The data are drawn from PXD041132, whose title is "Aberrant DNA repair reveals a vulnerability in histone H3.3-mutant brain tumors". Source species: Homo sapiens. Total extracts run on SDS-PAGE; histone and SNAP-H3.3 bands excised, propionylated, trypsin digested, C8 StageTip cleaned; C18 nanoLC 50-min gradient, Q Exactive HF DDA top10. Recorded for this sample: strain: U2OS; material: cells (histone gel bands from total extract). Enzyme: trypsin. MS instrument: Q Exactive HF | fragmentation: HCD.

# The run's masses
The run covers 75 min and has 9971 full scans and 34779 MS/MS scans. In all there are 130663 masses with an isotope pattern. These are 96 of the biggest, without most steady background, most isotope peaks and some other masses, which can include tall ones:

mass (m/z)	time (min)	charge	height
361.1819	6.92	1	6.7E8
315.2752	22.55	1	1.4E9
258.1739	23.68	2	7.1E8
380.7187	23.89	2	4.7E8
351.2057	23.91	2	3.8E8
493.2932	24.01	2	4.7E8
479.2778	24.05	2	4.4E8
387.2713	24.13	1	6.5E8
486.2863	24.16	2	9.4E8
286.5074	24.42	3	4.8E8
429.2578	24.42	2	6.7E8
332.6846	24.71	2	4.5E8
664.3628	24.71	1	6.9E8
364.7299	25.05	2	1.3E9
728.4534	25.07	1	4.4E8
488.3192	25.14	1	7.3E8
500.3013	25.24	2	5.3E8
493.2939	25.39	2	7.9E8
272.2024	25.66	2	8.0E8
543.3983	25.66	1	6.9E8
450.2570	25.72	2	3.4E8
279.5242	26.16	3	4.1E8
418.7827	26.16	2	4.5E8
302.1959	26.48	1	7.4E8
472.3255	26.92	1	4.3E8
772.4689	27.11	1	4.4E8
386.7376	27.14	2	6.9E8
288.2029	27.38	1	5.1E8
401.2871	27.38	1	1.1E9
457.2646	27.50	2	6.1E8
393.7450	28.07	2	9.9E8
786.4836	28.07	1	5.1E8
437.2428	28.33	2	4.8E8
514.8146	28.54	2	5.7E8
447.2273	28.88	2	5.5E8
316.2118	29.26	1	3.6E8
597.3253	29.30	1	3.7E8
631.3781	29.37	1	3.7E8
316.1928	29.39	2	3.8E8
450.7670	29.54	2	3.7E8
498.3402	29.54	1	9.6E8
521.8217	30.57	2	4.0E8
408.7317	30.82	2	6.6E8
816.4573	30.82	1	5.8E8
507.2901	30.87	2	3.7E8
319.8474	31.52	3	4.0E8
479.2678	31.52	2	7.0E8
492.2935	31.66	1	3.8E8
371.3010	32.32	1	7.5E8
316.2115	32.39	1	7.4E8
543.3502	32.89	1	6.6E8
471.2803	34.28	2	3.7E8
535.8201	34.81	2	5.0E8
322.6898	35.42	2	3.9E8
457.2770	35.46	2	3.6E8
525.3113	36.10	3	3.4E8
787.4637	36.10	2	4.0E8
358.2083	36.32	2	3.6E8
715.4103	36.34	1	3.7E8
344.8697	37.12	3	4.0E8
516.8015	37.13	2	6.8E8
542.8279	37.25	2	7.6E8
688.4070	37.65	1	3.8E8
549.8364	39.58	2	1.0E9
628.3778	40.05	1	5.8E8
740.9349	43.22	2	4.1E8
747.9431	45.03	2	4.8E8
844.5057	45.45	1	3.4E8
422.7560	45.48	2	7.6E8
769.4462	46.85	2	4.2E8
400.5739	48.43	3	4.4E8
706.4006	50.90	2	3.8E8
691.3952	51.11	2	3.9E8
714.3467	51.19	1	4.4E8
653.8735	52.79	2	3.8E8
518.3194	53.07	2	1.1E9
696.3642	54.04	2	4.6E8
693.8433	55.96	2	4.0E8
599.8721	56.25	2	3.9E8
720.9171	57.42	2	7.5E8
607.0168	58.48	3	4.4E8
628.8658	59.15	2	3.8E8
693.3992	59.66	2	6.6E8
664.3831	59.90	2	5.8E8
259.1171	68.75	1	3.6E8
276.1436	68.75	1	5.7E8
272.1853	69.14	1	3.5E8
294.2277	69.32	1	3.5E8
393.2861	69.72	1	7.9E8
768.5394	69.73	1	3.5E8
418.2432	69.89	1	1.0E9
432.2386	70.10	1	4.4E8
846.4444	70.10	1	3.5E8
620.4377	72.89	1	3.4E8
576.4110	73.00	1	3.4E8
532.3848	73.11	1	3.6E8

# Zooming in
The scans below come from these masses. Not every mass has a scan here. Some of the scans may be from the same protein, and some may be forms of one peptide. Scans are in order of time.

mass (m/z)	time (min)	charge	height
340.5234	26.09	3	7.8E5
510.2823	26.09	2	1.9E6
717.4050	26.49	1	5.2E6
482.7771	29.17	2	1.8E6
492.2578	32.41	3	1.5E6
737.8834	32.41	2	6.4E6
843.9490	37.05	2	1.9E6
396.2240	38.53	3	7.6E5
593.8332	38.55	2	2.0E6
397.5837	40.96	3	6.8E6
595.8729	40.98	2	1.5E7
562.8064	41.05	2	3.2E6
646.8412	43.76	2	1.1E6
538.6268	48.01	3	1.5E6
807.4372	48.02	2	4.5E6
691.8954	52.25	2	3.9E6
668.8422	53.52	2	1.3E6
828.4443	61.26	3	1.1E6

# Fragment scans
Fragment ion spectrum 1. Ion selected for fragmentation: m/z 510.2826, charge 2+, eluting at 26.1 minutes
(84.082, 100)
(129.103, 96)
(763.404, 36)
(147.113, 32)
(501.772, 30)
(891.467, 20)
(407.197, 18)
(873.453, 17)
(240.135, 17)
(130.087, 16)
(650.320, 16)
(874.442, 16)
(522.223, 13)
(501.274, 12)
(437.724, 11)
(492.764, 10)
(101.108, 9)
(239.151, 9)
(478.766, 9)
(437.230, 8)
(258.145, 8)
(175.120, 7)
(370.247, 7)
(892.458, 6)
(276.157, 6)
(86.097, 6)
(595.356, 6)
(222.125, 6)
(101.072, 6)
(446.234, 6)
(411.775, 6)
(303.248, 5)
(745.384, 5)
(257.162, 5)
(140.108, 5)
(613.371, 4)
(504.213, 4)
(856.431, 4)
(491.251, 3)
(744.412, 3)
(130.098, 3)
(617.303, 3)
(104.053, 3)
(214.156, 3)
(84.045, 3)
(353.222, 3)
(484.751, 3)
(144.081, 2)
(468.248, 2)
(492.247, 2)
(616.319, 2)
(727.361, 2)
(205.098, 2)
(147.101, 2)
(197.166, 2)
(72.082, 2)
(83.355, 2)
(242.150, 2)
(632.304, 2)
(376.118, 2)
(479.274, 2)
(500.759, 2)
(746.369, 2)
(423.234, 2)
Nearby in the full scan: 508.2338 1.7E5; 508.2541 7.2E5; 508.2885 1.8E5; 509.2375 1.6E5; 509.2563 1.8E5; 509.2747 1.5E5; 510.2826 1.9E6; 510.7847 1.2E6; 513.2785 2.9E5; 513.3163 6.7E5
Sequence: KQIKDMEK
Confidence: 99%
Runners-up: nothing close
Interpreted peaks:
(84.082, 100) = imm(K-17)
(129.103, 96) = y1-18
(763.404, 36) = y6
(147.113, 32) = y1
(501.772, 30) = precursor-17(2+)
(891.467, 20) = y7
(407.197, 18) = y3
(873.453, 17) = b7
(240.135, 17) = b2-17
(130.087, 16) = y1-17
(650.320, 16) = y5
(874.442, 16) = y7-17
(522.223, 13) = y4
(501.274, 12) = precursor-18(2+)
(437.724, 11) = y7-17(2+)
(492.764, 10) = ?
(101.108, 9) = a1
(239.151, 9) = b2-18
(478.766, 9) = ?
(437.230, 8) = b7(2+)
(258.145, 8) = y2-18
(175.120, 7) = ?
(370.247, 7) = b3
(892.458, 6) = ?
(276.157, 6) = y2
(86.097, 6) = imm(L/I)
(595.356, 6) = b5-18
(222.125, 6) = ?
(101.072, 6) = imm(Q)
(446.234, 6) = y7(2+)
(411.775, 6) = ?
(303.248, 5) = ?
(745.384, 5) = ?
(257.162, 5) = b2
(140.108, 5) = ?
(613.371, 4) = b5
(504.213, 4) = y4-18
(856.431, 4) = b7-17
(491.251, 3) = ?
(744.412, 3) = b6
(130.098, 3) = ?
(617.303, 3) = ?
(104.053, 3) = imm(M)
(214.156, 3) = internal QI-28
(84.045, 3) = imm(E-18)
(353.222, 3) = b3-17
(484.751, 3) = ?
(144.081, 2) = ?
(468.248, 2) = ?
(492.247, 2) = ?
(616.319, 2) = ?
(727.361, 2) = ?
(205.098, 2) = ?
(147.101, 2) = ?
(197.166, 2) = ?
(72.082, 2) = ?
(83.355, 2) = ?
(242.150, 2) = internal QI
(632.304, 2) = y5-18
(376.118, 2) = internal DME
(479.274, 2) = ?
(500.759, 2) = ?
(746.369, 2) = ?
(423.234, 2) = ?

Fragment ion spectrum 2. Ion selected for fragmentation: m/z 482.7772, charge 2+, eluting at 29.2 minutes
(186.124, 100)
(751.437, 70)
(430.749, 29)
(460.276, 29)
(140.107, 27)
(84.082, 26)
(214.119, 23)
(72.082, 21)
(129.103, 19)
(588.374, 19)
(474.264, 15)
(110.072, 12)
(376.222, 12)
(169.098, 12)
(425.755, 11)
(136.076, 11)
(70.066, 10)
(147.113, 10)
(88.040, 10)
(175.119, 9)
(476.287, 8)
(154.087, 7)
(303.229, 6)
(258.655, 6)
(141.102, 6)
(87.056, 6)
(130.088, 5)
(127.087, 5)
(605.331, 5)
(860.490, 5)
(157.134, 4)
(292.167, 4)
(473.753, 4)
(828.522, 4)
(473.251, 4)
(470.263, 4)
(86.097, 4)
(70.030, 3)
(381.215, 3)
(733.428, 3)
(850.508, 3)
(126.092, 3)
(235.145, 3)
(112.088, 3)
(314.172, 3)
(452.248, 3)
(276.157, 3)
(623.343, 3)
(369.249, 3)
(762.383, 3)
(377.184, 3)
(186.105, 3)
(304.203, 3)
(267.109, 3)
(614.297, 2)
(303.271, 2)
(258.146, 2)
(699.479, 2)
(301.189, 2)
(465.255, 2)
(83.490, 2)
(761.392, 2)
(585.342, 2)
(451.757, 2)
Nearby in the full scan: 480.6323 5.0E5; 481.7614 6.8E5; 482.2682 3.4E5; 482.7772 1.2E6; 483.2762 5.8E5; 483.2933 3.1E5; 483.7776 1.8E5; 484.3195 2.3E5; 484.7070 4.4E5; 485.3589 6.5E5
Sequence: NVYKK[Propionyl]EK
Confidence: 85%
Runners-up: nothing close
Interpreted peaks:
(186.124, 100) = a2
(751.437, 70) = y5
(430.749, 29) = ?
(460.276, 29) = y3
(140.107, 27) = ?
(84.082, 26) = imm(K-17)
(214.119, 23) = b2
(72.082, 21) = imm(V)
(129.103, 19) = y1-18
(588.374, 19) = y4
(474.264, 15) = precursor-17(2+)
(110.072, 12) = ?
(376.222, 12) = y5(2+)
(169.098, 12) = ?
(425.755, 11) = y6(2+)
(136.076, 11) = imm(Y)
(70.066, 10) = ?
(147.113, 10) = y1
(88.040, 10) = ?
(175.119, 9) = ?
(476.287, 8) = internal YKK[Propionyl]
(154.087, 7) = ?
(303.229, 6) = ?
(258.655, 6) = ?
(141.102, 6) = ?
(87.056, 6) = a1
(130.088, 5) = y1-17
(127.087, 5) = ?
(605.331, 5) = internal YKK[Propionyl]E
(860.490, 5) = ?
(157.134, 4) = ?
(292.167, 4) = internal YK
(473.753, 4) = ?
(828.522, 4) = ?
(473.251, 4) = ?
(470.263, 4) = ?
(86.097, 4) = ?
(70.030, 3) = ?
(381.215, 3) = ?
(733.428, 3) = y5-18
(850.508, 3) = y6
(126.092, 3) = ?
(235.145, 3) = ?
(112.088, 3) = ?
(314.172, 3) = internal K[Propionyl]E
(452.248, 3) = ?
(276.157, 3) = y2
(623.343, 3) = ?
(369.249, 3) = ?
(762.383, 3) = ?
(377.184, 3) = b3
(186.105, 3) = ?
(304.203, 3) = ?
(267.109, 3) = ?
(614.297, 2) = ?
(303.271, 2) = ?
(258.146, 2) = y2-18
(699.479, 2) = ?
(301.189, 2) = ?
(465.255, 2) = ?
(83.490, 2) = ?
(761.392, 2) = ?
(585.342, 2) = ?
(451.757, 2) = ?

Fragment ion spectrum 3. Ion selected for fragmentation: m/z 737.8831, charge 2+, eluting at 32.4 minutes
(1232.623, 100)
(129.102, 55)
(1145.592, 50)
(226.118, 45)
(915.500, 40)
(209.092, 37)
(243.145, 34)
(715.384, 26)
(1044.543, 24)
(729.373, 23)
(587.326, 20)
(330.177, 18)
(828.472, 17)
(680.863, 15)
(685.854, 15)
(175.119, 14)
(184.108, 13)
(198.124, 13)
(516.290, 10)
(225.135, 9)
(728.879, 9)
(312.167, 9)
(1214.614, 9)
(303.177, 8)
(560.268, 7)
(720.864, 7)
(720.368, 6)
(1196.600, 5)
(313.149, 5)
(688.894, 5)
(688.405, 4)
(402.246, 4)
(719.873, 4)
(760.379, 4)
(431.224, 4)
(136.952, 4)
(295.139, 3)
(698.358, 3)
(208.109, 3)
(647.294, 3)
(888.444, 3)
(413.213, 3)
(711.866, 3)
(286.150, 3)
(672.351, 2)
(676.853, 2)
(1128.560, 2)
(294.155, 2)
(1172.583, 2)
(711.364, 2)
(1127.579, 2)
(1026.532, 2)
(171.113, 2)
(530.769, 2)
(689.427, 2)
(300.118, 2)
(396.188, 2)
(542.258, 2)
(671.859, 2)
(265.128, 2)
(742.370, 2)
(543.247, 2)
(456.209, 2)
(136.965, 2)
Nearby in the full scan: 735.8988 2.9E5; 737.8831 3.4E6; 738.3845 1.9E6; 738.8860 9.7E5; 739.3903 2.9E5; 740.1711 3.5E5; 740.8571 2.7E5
Sequence: NKSTESLQANVQR
Confidence: 99%
Runners-up: nothing close
Interpreted peaks:
(1232.623, 100) = y11
(129.102, 55) = ?
(1145.592, 50) = y10
(226.118, 45) = b2-17
(915.500, 40) = y8
(209.092, 37) = ?
(243.145, 34) = b2
(715.384, 26) = y6
(1044.543, 24) = y9
(729.373, 23) = precursor-17(2+)
(587.326, 20) = y5
(330.177, 18) = b3
(828.472, 17) = y7
(680.863, 15) = y12(2+)
(685.854, 15) = ?
(175.119, 14) = y1
(184.108, 13) = ?
(198.124, 13) = ?
(516.290, 10) = y4
(225.135, 9) = b2-18
(728.879, 9) = precursor-18(2+)
(312.167, 9) = b3-18
(1214.614, 9) = y11-18
(303.177, 8) = y2
(560.268, 7) = b5
(720.864, 7) = ?
(720.368, 6) = ?
(1196.600, 5) = ?
(313.149, 5) = b3-17
(688.894, 5) = ?
(688.405, 4) = ?
(402.246, 4) = y3
(719.873, 4) = ?
(760.379, 4) = b7
(431.224, 4) = b4
(136.952, 4) = ?
(295.139, 3) = ?
(698.358, 3) = y6-17
(208.109, 3) = ?
(647.294, 3) = b6
(888.444, 3) = b8
(413.213, 3) = b4-18
(711.866, 3) = ?
(286.150, 3) = y2-17
(672.351, 2) = y12-17(2+)
(676.853, 2) = ?
(1128.560, 2) = y10-17
(294.155, 2) = ?
(1172.583, 2) = b11
(711.364, 2) = ?
(1127.579, 2) = y10-18
(1026.532, 2) = y9-18
(171.113, 2) = ?
(530.769, 2) = ?
(689.427, 2) = ?
(300.118, 2) = ?
(396.188, 2) = ?
(542.258, 2) = b5-18
(671.859, 2) = y12-18(2+)
(265.128, 2) = ?
(742.370, 2) = b7-18
(543.247, 2) = ?
(456.209, 2) = ?
(136.965, 2) = ?

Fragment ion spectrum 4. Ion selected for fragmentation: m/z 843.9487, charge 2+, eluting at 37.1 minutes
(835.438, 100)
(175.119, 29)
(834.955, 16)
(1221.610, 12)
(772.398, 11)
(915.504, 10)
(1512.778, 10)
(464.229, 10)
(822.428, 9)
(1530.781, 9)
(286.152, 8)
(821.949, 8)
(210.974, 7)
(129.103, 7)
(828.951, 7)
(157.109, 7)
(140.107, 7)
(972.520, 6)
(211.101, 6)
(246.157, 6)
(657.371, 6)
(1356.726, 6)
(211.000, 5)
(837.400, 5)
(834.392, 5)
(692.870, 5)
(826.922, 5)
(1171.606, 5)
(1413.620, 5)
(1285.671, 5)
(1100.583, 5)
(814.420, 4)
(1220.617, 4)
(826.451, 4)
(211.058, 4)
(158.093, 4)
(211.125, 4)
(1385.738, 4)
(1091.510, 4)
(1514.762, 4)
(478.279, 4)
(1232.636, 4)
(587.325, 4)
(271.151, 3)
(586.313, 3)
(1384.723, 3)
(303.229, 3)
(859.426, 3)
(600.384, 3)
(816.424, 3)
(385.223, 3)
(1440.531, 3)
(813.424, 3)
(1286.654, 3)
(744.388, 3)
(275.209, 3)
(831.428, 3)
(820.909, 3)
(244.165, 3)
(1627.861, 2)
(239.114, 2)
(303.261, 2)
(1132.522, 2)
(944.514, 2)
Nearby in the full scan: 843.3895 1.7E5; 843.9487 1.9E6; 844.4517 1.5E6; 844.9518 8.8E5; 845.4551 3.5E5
Against scan 3, this peptide measures about 212.13 Da heavier. Recurring here: that scan's y1, y5, y8 and y11. Shifted by that mass: scan 3's b5 to 772.398 (b6 here), b6 to 859.426 (b7 here), b7 to 972.520 (b8 here), b8 to 1100.583 (b9 here), b11 to 1384.723 (b12 here).
Sequence: RNK[Propionyl]STESLQANVQR
Confidence: 90%
Runners-up: nothing close
Interpreted peaks:
(835.438, 100) = precursor-17(2+)
(175.119, 29) = y1
(834.955, 16) = precursor-18(2+)
(1221.610, 12) = ?
(772.398, 11) = b6
(915.504, 10) = y8
(1512.778, 10) = b13
(464.229, 10) = ?
(822.428, 9) = ?
(1530.781, 9) = y13
(286.152, 8) = y2-17
(821.949, 8) = ?
(210.974, 7) = ?
(129.103, 7) = ?
(828.951, 7) = ?
(157.109, 7) = y1-18
(140.107, 7) = ?
(972.520, 6) = b8
(211.101, 6) = ?
(246.157, 6) = ?
(657.371, 6) = ?
(1356.726, 6) = a12
(211.000, 5) = ?
(837.400, 5) = ?
(834.392, 5) = ?
(692.870, 5) = b12(2+)
(826.922, 5) = ?
(1171.606, 5) = b10
(1413.620, 5) = ?
(1285.671, 5) = b11
(1100.583, 5) = b9
(814.420, 4) = ?
(1220.617, 4) = ?
(826.451, 4) = ?
(211.058, 4) = ?
(158.093, 4) = y1-17
(211.125, 4) = ?
(1385.738, 4) = b12+i
(1091.510, 4) = ?
(1514.762, 4) = ?
(478.279, 4) = ?
(1232.636, 4) = y11
(587.325, 4) = y5
(271.151, 3) = b2
(586.313, 3) = b10(2+)
(1384.723, 3) = b12
(303.229, 3) = ?
(859.426, 3) = b7
(600.384, 3) = ?
(816.424, 3) = ?
(385.223, 3) = y3-17
(1440.531, 3) = ?
(813.424, 3) = ?
(1286.654, 3) = ?
(744.388, 3) = ?
(275.209, 3) = ?
(831.428, 3) = ?
(820.909, 3) = ?
(244.165, 3) = ?
(1627.861, 2) = ?
(239.114, 2) = ?
(303.261, 2) = ?
(1132.522, 2) = ?
(944.514, 2) = a8

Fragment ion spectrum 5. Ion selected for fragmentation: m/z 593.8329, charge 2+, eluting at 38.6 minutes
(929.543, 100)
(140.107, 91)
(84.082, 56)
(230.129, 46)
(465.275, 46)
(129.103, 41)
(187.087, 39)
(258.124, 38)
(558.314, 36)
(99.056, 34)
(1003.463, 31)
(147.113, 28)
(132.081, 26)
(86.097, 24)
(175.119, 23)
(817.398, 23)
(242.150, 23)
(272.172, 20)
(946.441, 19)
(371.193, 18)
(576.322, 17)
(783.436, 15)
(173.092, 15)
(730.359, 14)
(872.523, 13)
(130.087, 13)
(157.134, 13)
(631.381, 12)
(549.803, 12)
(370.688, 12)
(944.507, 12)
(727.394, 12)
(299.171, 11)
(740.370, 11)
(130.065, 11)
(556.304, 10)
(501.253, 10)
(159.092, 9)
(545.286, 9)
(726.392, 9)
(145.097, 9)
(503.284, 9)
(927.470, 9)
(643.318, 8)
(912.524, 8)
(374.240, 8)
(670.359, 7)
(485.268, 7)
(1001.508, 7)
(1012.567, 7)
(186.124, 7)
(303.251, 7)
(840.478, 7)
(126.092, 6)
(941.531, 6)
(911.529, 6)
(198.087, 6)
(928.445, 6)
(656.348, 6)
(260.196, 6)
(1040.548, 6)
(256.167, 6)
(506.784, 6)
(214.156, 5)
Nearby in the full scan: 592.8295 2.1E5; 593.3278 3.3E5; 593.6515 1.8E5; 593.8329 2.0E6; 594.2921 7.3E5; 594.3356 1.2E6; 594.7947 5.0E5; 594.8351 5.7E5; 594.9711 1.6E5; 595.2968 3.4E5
Sequence: AWGGK[Propionyl]KENLK
Confidence: 85%
Runners-up: nothing close
Interpreted peaks:
(929.543, 100) = y8
(140.107, 91) = ?
(84.082, 56) = imm(K-17)
(230.129, 46) = a2
(465.275, 46) = y8(2+)
(129.103, 41) = y1-18
(187.087, 39) = ?
(258.124, 38) = b2
(558.314, 36) = y9(2+)
(99.056, 34) = ?
(1003.463, 31) = ?
(147.113, 28) = y1
(132.081, 26) = ?
(86.097, 24) = imm(L/I)
(175.119, 23) = ?
(817.398, 23) = ?
(242.150, 23) = ?
(272.172, 20) = ?
(946.441, 19) = ?
(371.193, 18) = ?
(576.322, 17) = ?
(783.436, 15) = ?
(173.092, 15) = ?
(730.359, 14) = ?
(872.523, 13) = y7
(130.087, 13) = y1-17
(157.134, 13) = ?
(631.381, 12) = y5
(549.803, 12) = y9-17(2+)
(370.688, 12) = ?
(944.507, 12) = ?
(727.394, 12) = ?
(299.171, 11) = internal GGK[Propionyl]
(740.370, 11) = ?
(130.065, 11) = ?
(556.304, 10) = ?
(501.253, 10) = ?
(159.092, 9) = imm(W)
(545.286, 9) = ?
(726.392, 9) = ?
(145.097, 9) = ?
(503.284, 9) = y4
(927.470, 9) = b8
(643.318, 8) = ?
(912.524, 8) = y8-17
(374.240, 8) = y3
(670.359, 7) = ?
(485.268, 7) = y4-18
(1001.508, 7) = ?
(1012.567, 7) = ?
(186.124, 7) = ?
(303.251, 7) = ?
(840.478, 7) = ?
(126.092, 6) = ?
(941.531, 6) = ?
(911.529, 6) = y8-18
(198.087, 6) = ?
(928.445, 6) = ?
(656.348, 6) = ?
(260.196, 6) = y2
(1040.548, 6) = b9
(256.167, 6) = ?
(506.784, 6) = ?
(214.156, 5) = ?

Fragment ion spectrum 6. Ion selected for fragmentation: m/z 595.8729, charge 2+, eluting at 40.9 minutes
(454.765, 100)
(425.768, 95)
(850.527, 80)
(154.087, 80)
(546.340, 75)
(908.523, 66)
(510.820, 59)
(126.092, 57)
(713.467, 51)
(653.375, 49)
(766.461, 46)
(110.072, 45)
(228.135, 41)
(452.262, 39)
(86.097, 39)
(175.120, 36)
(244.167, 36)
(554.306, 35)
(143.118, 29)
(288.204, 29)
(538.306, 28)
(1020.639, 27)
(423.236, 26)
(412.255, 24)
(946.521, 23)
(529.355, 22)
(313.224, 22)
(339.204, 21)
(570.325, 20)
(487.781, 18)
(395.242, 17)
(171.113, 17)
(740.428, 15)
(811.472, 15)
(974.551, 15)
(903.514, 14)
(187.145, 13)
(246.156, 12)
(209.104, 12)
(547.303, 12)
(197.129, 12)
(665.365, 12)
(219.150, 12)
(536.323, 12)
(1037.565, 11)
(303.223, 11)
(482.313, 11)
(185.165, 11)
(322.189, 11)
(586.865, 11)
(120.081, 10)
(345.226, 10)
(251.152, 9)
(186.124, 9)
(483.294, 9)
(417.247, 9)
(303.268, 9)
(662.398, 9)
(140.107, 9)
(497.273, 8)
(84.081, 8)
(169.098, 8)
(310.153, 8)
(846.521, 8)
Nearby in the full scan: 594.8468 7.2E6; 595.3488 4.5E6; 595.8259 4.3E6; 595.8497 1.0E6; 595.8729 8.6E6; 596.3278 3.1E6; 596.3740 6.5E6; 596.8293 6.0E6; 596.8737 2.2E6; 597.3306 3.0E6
Sequence: VAGIHK[Propionyl]K[Propionyl]VAR
Confidence: 90%
Runners-up: nothing close
Interpreted peaks:
(454.765, 100) = ?
(425.768, 95) = y6(2+)
(850.527, 80) = y6
(154.087, 80) = ?
(546.340, 75) = y9(2+)
(908.523, 66) = ?
(510.820, 59) = y8(2+)
(126.092, 57) = ?
(713.467, 51) = y5
(653.375, 49) = ?
(766.461, 46) = ?
(110.072, 45) = imm(H)
(228.135, 41) = b3
(452.262, 39) = ?
(86.097, 39) = imm(L/I)
(175.120, 36) = y1
(244.167, 36) = ?
(554.306, 35) = ?
(143.118, 29) = a2
(288.204, 29) = ?
(538.306, 28) = ?
(1020.639, 27) = y8
(423.236, 26) = ?
(412.255, 24) = ?
(946.521, 23) = ?
(529.355, 22) = ?
(313.224, 22) = ?
(339.204, 21) = ?
(570.325, 20) = ?
(487.781, 18) = ?
(395.242, 17) = ?
(171.113, 17) = b2
(740.428, 15) = ?
(811.472, 15) = ?
(974.551, 15) = ?
(903.514, 14) = ?
(187.145, 13) = ?
(246.156, 12) = y2
(209.104, 12) = ?
(547.303, 12) = ?
(197.129, 12) = ?
(665.365, 12) = ?
(219.150, 12) = ?
(536.323, 12) = ?
(1037.565, 11) = ?
(303.223, 11) = ?
(482.313, 11) = y7(2+)
(185.165, 11) = ?
(322.189, 11) = internal HK[Propionyl]
(586.865, 11) = precursor-18(2+)
(120.081, 10) = ?
(345.226, 10) = y3
(251.152, 9) = internal IH
(186.124, 9) = ?
(483.294, 9) = ?
(417.247, 9) = ?
(303.268, 9) = ?
(662.398, 9) = b6
(140.107, 9) = ?
(497.273, 8) = ?
(84.081, 8) = ?
(169.098, 8) = ?
(310.153, 8) = ?
(846.521, 8) = b7

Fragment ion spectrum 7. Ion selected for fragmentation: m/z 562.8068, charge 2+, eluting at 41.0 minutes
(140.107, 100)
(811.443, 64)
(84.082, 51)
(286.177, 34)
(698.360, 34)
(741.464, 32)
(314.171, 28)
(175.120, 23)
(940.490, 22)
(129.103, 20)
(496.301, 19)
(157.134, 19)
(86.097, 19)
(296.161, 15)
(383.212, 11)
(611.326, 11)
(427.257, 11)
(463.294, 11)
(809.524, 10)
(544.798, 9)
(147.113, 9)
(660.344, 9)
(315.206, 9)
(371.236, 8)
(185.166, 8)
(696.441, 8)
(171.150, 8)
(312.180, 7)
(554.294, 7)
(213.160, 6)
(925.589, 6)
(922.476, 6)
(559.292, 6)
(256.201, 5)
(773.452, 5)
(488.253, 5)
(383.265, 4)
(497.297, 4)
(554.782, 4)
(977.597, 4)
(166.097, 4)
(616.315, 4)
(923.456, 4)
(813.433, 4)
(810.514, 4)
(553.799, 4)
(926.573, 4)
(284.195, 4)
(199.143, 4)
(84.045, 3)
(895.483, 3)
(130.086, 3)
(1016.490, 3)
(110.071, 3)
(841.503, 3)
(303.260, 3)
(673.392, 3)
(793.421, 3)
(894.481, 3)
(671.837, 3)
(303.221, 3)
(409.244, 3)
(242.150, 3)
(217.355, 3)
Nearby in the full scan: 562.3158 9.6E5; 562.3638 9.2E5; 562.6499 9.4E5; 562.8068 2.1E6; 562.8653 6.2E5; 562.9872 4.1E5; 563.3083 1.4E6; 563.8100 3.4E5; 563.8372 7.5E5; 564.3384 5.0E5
Sequence: K[Propionyl]ELSDIAHR
Confidence: 80%
Runners-up: [Propionyl]-KELSDIAHR (prob. 10%)
Interpreted peaks under the best match:
(140.107, 100) = ?
(811.443, 64) = y7
(84.082, 51) = ?
(286.177, 34) = a2
(698.360, 34) = y6
(741.464, 32) = ?
(314.171, 28) = b2
(175.120, 23) = y1
(940.490, 22) = y8
(129.103, 20) = ?
(496.301, 19) = y4
(157.134, 19) = a1
(86.097, 19) = imm(L/I)
(296.161, 15) = b2-18
(383.212, 11) = y3
(611.326, 11) = y5
(427.257, 11) = b3
(463.294, 11) = ?
(809.524, 10) = ?
(544.798, 9) = ?
(147.113, 9) = ?
(660.344, 9) = ?
(315.206, 9) = ?
(371.236, 8) = ?
(185.166, 8) = ?
(696.441, 8) = ?
(171.150, 8) = ?
(312.180, 7) = y2
(554.294, 7) = precursor-17(2+)
(213.160, 6) = ?
(925.589, 6) = ?
(922.476, 6) = y8-18
(559.292, 6) = ?
(256.201, 5) = ?
(773.452, 5) = ?
(488.253, 5) = ?
(383.265, 4) = ?
(497.297, 4) = ?
(554.782, 4) = ?
(977.597, 4) = ?
(166.097, 4) = ?
(616.315, 4) = ?
(923.456, 4) = y8-17
(813.433, 4) = b7
(810.514, 4) = ?
(553.799, 4) = precursor-18(2+)
(926.573, 4) = ?
(284.195, 4) = ?
(199.143, 4) = ?
(84.045, 3) = imm(E-18)
(895.483, 3) = ?
(130.086, 3) = ?
(1016.490, 3) = ?
(110.071, 3) = imm(H)
(841.503, 3) = ?
(303.260, 3) = ?
(673.392, 3) = ?
(793.421, 3) = ?
(894.481, 3) = ?
(671.837, 3) = ?
(303.221, 3) = ?
(409.244, 3) = b3-18
(242.150, 3) = ?
(217.355, 3) = ?

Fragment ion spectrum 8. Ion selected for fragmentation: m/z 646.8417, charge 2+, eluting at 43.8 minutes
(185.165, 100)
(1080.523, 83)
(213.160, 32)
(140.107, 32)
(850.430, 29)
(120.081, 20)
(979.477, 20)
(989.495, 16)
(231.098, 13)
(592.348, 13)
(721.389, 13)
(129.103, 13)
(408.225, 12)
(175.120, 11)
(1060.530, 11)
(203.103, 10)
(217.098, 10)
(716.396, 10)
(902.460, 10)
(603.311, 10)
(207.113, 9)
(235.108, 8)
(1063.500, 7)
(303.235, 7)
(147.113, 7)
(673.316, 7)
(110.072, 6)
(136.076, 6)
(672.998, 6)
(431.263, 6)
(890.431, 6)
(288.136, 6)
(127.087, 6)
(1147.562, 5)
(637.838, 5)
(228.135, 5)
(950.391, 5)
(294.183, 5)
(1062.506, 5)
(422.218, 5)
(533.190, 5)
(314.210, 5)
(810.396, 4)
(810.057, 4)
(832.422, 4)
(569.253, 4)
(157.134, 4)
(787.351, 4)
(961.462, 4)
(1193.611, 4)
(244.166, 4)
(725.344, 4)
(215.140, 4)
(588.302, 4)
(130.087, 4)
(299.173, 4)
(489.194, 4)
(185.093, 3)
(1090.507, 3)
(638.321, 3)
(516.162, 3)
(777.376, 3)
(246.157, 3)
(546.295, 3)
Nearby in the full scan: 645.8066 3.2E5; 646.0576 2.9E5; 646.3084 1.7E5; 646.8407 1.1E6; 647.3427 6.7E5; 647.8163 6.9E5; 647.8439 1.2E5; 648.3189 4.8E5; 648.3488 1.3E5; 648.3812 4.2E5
Sequence: VITEEEK[Propionyl]NFK
Confidence: 90%
Runners-up: nothing close
Interpreted peaks:
(185.165, 100) = a2
(1080.523, 83) = y8
(213.160, 32) = b2
(140.107, 32) = ?
(850.430, 29) = y6
(120.081, 20) = imm(F)
(979.477, 20) = y7
(989.495, 16) = ?
(231.098, 13) = internal TE
(592.348, 13) = y4
(721.389, 13) = y5
(129.103, 13) = y1-18
(408.225, 12) = y3
(175.120, 11) = ?
(1060.530, 11) = ?
(203.103, 10) = internal TE-28
(217.098, 10) = ?
(716.396, 10) = ?
(902.460, 10) = ?
(603.311, 10) = ?
(207.113, 9) = ?
(235.108, 8) = ?
(1063.500, 7) = y8-17
(303.235, 7) = ?
(147.113, 7) = y1
(673.316, 7) = ?
(110.072, 6) = ?
(136.076, 6) = ?
(672.998, 6) = ?
(431.263, 6) = ?
(890.431, 6) = ?
(288.136, 6) = ?
(127.087, 6) = ?
(1147.562, 5) = ?
(637.838, 5) = precursor-18(2+)
(228.135, 5) = ?
(950.391, 5) = ?
(294.183, 5) = y2
(1062.506, 5) = y8-18
(422.218, 5) = ?
(533.190, 5) = ?
(314.210, 5) = b3
(810.396, 4) = ?
(810.057, 4) = ?
(832.422, 4) = y6-18
(569.253, 4) = ?
(157.134, 4) = ?
(787.351, 4) = ?
(961.462, 4) = y7-18
(1193.611, 4) = y9
(244.166, 4) = ?
(725.344, 4) = ?
(215.140, 4) = internal IT
(588.302, 4) = y9-18(2+)
(130.087, 4) = y1-17
(299.173, 4) = internal K[Propionyl]N
(489.194, 4) = ?
(185.093, 3) = ?
(1090.507, 3) = ?
(638.321, 3) = precursor-17(2+)
(516.162, 3) = ?
(777.376, 3) = ?
(246.157, 3) = ?
(546.295, 3) = ?

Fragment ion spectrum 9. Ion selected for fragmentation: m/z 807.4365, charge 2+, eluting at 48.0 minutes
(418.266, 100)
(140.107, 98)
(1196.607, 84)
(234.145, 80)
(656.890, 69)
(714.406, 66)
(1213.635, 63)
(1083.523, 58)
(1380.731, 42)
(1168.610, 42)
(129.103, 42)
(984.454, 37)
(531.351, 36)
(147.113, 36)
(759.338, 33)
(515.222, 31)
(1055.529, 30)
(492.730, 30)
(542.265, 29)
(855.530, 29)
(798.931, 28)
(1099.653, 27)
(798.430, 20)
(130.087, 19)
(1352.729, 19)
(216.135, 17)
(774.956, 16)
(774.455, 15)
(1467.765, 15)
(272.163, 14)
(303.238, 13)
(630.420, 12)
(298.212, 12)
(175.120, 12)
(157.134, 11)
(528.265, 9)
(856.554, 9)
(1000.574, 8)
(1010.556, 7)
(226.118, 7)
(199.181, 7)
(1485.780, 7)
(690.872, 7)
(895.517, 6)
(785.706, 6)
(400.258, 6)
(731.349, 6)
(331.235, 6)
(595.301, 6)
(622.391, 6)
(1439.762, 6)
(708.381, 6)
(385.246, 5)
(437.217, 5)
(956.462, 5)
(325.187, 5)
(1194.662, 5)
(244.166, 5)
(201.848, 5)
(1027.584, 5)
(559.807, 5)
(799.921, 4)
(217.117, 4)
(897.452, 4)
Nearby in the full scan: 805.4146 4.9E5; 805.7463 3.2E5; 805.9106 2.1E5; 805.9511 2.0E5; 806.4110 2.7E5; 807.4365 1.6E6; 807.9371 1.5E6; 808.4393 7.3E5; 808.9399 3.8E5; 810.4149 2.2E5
Sequence: ADDGRPFPQVIK[Propionyl]SK
Confidence: 90%
Runners-up: nothing close
Interpreted peaks:
(418.266, 100) = y3
(140.107, 98) = ?
(1196.607, 84) = b11
(234.145, 80) = y2
(656.890, 69) = y11(2+)
(714.406, 66) = y12(2+)
(1213.635, 63) = ?
(1083.523, 58) = b10
(1380.731, 42) = b12
(1168.610, 42) = a11
(129.103, 42) = y1-18
(984.454, 37) = b9
(531.351, 36) = y4
(147.113, 36) = y1
(759.338, 33) = b7
(515.222, 31) = b5
(1055.529, 30) = a10
(492.730, 30) = b9(2+)
(542.265, 29) = b10(2+)
(855.530, 29) = y7
(798.931, 28) = precursor-17(2+)
(1099.653, 27) = y9
(798.430, 20) = precursor-18(2+)
(130.087, 19) = y1-17
(1352.729, 19) = a12
(216.135, 17) = y2-18
(774.956, 16) = ?
(774.455, 15) = ?
(1467.765, 15) = b13
(272.163, 14) = internal K[Propionyl]S
(303.238, 13) = ?
(630.420, 12) = y5
(298.212, 12) = internal IK[Propionyl]
(175.120, 12) = ?
(157.134, 11) = ?
(528.265, 9) = ?
(856.554, 9) = ?
(1000.574, 8) = ?
(1010.556, 7) = ?
(226.118, 7) = internal PQ
(199.181, 7) = ?
(1485.780, 7) = ?
(690.872, 7) = b12(2+)
(895.517, 6) = ?
(785.706, 6) = ?
(400.258, 6) = y3-18
(731.349, 6) = a7
(331.235, 6) = ?
(595.301, 6) = ?
(622.391, 6) = internal PQVIK[Propionyl]
(1439.762, 6) = a13
(708.381, 6) = ?
(385.246, 5) = internal IK[Propionyl]S
(437.217, 5) = ?
(956.462, 5) = a9
(325.187, 5) = internal PQV
(1194.662, 5) = ?
(244.166, 5) = internal K[Propionyl]S-28
(201.848, 5) = ?
(1027.584, 5) = ?
(559.807, 5) = ?
(799.921, 4) = ?
(217.117, 4) = y2-17
(897.452, 4) = ?

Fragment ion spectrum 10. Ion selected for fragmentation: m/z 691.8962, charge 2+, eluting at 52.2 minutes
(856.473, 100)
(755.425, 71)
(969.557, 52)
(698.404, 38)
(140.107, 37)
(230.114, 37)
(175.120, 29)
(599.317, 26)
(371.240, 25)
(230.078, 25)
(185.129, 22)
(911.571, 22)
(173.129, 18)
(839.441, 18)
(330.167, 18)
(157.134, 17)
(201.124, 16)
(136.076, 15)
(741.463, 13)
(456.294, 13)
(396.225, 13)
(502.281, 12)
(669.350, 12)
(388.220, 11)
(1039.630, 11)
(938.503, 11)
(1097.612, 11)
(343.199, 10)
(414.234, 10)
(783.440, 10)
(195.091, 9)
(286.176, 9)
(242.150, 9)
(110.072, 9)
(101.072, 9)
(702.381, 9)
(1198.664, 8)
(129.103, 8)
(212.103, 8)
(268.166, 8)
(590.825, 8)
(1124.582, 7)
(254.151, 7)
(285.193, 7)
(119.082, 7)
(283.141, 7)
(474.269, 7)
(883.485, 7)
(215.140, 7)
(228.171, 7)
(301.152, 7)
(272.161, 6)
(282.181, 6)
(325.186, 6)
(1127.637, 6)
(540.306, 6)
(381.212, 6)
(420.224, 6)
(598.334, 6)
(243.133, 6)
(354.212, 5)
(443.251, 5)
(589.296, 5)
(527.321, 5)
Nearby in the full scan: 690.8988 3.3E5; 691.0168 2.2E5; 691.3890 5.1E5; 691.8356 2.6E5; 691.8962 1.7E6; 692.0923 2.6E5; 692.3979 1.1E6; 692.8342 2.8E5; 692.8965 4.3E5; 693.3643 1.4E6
Sequence: LATQLTGPVMPVR
Confidence: 99%
Runners-up: nothing close
Interpreted peaks:
(856.473, 100) = y8
(755.425, 71) = y7
(969.557, 52) = y9
(698.404, 38) = y6
(140.107, 37) = ?
(230.114, 37) = internal TQ
(175.120, 29) = y1
(599.317, 26) = ?
(371.240, 25) = y3
(230.078, 25) = ?
(185.129, 22) = b2
(911.571, 22) = ?
(173.129, 18) = ?
(839.441, 18) = y8-17
(330.167, 18) = ?
(157.134, 17) = a2
(201.124, 16) = ?
(136.076, 15) = ?
(741.463, 13) = ?
(456.294, 13) = ?
(396.225, 13) = b4-18
(502.281, 12) = y4
(669.350, 12) = ?
(388.220, 11) = ?
(1039.630, 11) = ?
(938.503, 11) = ?
(1097.612, 11) = y10
(343.199, 10) = internal TQL
(414.234, 10) = b4
(783.440, 10) = ?
(195.091, 9) = ?
(286.176, 9) = b3
(242.150, 9) = internal QL
(110.072, 9) = ?
(101.072, 9) = imm(Q)
(702.381, 9) = ?
(1198.664, 8) = y11
(129.103, 8) = ?
(212.103, 8) = internal TQ-18
(268.166, 8) = b3-18
(590.825, 8) = y11-18(2+)
(1124.582, 7) = ?
(254.151, 7) = internal GPV
(285.193, 7) = ?
(119.082, 7) = ?
(283.141, 7) = internal ATQ-18
(474.269, 7) = ?
(883.485, 7) = ?
(215.140, 7) = internal LT
(228.171, 7) = ?
(301.152, 7) = internal ATQ
(272.161, 6) = internal LTG
(282.181, 6) = ?
(325.186, 6) = internal TQL-18
(1127.637, 6) = ?
(540.306, 6) = y10-18(2+)
(381.212, 6) = ?
(420.224, 6) = y8-17(2+)
(598.334, 6) = ?
(243.133, 6) = ?
(354.212, 5) = y3-17
(443.251, 5) = ?
(589.296, 5) = ?
(527.321, 5) = b5

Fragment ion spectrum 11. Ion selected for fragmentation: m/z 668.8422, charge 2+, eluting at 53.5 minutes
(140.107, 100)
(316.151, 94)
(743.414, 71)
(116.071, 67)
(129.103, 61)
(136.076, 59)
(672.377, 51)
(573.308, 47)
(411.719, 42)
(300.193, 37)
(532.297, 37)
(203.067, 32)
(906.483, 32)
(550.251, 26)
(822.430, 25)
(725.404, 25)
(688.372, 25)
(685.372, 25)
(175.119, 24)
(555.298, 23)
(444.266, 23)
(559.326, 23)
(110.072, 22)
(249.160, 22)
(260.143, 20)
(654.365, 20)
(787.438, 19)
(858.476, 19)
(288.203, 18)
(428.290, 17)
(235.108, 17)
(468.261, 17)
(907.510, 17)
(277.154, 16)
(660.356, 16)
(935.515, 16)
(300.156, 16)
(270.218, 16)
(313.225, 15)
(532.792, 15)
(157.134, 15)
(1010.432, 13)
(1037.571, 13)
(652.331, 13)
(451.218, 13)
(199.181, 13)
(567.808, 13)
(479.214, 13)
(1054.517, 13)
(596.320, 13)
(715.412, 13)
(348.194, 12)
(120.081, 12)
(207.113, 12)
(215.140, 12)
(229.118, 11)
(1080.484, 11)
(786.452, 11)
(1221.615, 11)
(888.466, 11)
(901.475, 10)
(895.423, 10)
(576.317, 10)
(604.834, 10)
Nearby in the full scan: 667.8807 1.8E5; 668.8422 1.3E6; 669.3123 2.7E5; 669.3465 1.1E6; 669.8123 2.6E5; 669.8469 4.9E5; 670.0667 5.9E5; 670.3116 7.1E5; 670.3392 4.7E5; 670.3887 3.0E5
Sequence: SDLYAVEMKK[Propionyl]P
Confidence: 85%
Runners-up: nothing close
Interpreted peaks:
(140.107, 100) = ?
(316.151, 94) = b3
(743.414, 71) = ?
(116.071, 67) = y1
(129.103, 61) = ?
(136.076, 59) = imm(Y)
(672.377, 51) = ?
(573.308, 47) = internal EMKK[Propionyl]
(411.719, 42) = ?
(300.193, 37) = y2
(532.297, 37) = ?
(203.067, 32) = b2
(906.483, 32) = ?
(550.251, 26) = b5
(822.430, 25) = ?
(725.404, 25) = ?
(688.372, 25) = y5
(685.372, 25) = ?
(175.119, 24) = ?
(555.298, 23) = ?
(444.266, 23) = internal MKK[Propionyl]
(559.326, 23) = y4
(110.072, 22) = ?
(249.160, 22) = ?
(260.143, 20) = ?
(654.365, 20) = ?
(787.438, 19) = y6
(858.476, 19) = y7
(288.203, 18) = ?
(428.290, 17) = y3
(235.108, 17) = ?
(468.261, 17) = ?
(907.510, 17) = ?
(277.154, 16) = ?
(660.356, 16) = ?
(935.515, 16) = ?
(300.156, 16) = internal AVE
(270.218, 16) = ?
(313.225, 15) = ?
(532.792, 15) = ?
(157.134, 15) = ?
(1010.432, 13) = ?
(1037.571, 13) = ?
(652.331, 13) = ?
(451.218, 13) = a4
(199.181, 13) = ?
(567.808, 13) = y9(2+)
(479.214, 13) = b4
(1054.517, 13) = ?
(596.320, 13) = ?
(715.412, 13) = ?
(348.194, 12) = internal LYA
(120.081, 12) = ?
(207.113, 12) = ?
(215.140, 12) = ?
(229.118, 11) = ?
(1080.484, 11) = ?
(786.452, 11) = ?
(1221.615, 11) = b10
(888.466, 11) = ?
(901.475, 10) = ?
(895.423, 10) = ?
(576.317, 10) = ?
(604.834, 10) = ?

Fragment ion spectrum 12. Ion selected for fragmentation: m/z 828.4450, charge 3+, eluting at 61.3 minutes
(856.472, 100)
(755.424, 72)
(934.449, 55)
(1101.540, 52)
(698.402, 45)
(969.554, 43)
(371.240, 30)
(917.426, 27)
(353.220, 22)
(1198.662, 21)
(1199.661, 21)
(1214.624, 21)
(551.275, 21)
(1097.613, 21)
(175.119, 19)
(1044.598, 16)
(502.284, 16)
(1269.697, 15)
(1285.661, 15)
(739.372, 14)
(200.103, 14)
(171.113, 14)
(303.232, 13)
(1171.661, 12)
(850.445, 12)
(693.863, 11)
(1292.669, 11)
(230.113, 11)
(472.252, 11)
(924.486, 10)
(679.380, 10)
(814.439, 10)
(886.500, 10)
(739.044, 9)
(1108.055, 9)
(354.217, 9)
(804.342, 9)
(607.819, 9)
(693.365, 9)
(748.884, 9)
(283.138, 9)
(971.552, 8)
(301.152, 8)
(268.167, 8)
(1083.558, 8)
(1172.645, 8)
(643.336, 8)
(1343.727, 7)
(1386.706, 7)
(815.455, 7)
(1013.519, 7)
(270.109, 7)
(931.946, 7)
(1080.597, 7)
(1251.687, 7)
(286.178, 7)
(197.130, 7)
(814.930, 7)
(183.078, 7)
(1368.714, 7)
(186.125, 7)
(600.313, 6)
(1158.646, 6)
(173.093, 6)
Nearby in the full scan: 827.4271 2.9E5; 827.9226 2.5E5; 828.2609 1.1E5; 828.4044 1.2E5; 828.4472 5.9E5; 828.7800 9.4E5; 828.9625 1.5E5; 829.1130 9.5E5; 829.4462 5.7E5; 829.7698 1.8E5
Relative to scan 10, this peptide measures about 1100.54 Da heavier. Recurring here: scan 10's y3, y4, y6, y7, y8, y9, y10 and y11. Moved by the same mass: that scan's b2 to 1285.661 (b12 here), b3 to 1386.706 (b13 here).
Sequence: KGDSSAEELK[Propionyl]LATQLTGPVMPVR
Confidence: 90%
Runners-up: nothing close
Interpreted peaks:
(856.472, 100) = y8
(755.424, 72) = y7
(934.449, 55) = ?
(1101.540, 52) = b10
(698.402, 45) = y6
(969.554, 43) = y9
(371.240, 30) = y3
(917.426, 27) = b9
(353.220, 22) = ?
(1198.662, 21) = y11
(1199.661, 21) = y11+i
(1214.624, 21) = b11
(551.275, 21) = b10(2+)
(1097.613, 21) = y10
(175.119, 19) = y1
(1044.598, 16) = ?
(502.284, 16) = y4
(1269.697, 15) = y12
(1285.661, 15) = b12
(739.372, 14) = ?
(200.103, 14) = ?
(171.113, 14) = ?
(303.232, 13) = ?
(1171.661, 12) = ?
(850.445, 12) = ?
(693.863, 11) = b13(2+)
(1292.669, 11) = ?
(230.113, 11) = internal TQ
(472.252, 11) = ?
(924.486, 10) = ?
(679.380, 10) = ?
(814.439, 10) = b15(2+)
(886.500, 10) = ?
(739.044, 9) = ?
(1108.055, 9) = ?
(354.217, 9) = y3-17
(804.342, 9) = b8
(607.819, 9) = b11(2+)
(693.365, 9) = ?
(748.884, 9) = b14-18(2+)
(283.138, 9) = b3-18
(971.552, 8) = ?
(301.152, 8) = b3
(268.167, 8) = internal LAT-18
(1083.558, 8) = ?
(1172.645, 8) = ?
(643.336, 8) = b12(2+)
(1343.727, 7) = ?
(1386.706, 7) = b13
(815.455, 7) = ?
(1013.519, 7) = ?
(270.109, 7) = ?
(931.946, 7) = ?
(1080.597, 7) = y10-17
(1251.687, 7) = y12-18
(286.178, 7) = internal LAT
(197.130, 7) = internal PV
(814.930, 7) = ?
(183.078, 7) = ?
(1368.714, 7) = b13-18
(186.125, 7) = b2
(600.313, 6) = ?
(1158.646, 6) = ?
(173.093, 6) = internal AT

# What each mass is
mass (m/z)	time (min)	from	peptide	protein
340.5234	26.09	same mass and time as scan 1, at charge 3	KQIKDMEK	EFHD2
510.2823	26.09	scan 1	KQIKDMEK	EFHD2
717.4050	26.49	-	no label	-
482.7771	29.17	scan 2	NVYKK[Propionyl]EK	RPL13
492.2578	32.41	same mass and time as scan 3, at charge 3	NKSTESLQANVQR	RPL13
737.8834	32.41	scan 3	NKSTESLQANVQR	RPL13
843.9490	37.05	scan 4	RNK[Propionyl]STESLQANVQR	RPL13
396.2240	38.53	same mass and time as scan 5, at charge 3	AWGGK[Propionyl]KENLK	ALDOA
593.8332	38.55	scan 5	AWGGK[Propionyl]KENLK	ALDOA
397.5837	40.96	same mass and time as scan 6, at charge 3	VAGIHK[Propionyl]K[Propionyl]VAR	RPL13
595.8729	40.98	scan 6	VAGIHK[Propionyl]K[Propionyl]VAR	RPL13
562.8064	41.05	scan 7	K[Propionyl]ELSDIAHR (site uncertain)	ALDOA
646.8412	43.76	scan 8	VITEEEK[Propionyl]NFK	RPL13
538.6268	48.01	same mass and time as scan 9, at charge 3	ADDGRPFPQVIK[Propionyl]SK	ALDOA
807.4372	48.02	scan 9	ADDGRPFPQVIK[Propionyl]SK	ALDOA
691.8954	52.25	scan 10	LATQLTGPVMPVR	RPL13
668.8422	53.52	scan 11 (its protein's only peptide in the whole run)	SDLYAVEMKK[Propionyl]P	NIT2 (rests on one peptide)
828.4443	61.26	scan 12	KGDSSAEELK[Propionyl]LATQLTGPVMPVR	RPL13

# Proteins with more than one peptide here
- Scans 2, 3, 4, 6, 8, 10 and 12: 7 peptides of Large ribosomal subunit protein eL13 (RPL13, P26373). These scans cover residues 83-92, 103-116, 136-165 and 168-177 of its 211 residues.
- Scans 5, 7 and 9: 3 peptides of Fructose-bisphosphate aldolase A (ALDOA, P04075). These scans cover residues 14-22, 88-101 and 313-322 of its 364 residues.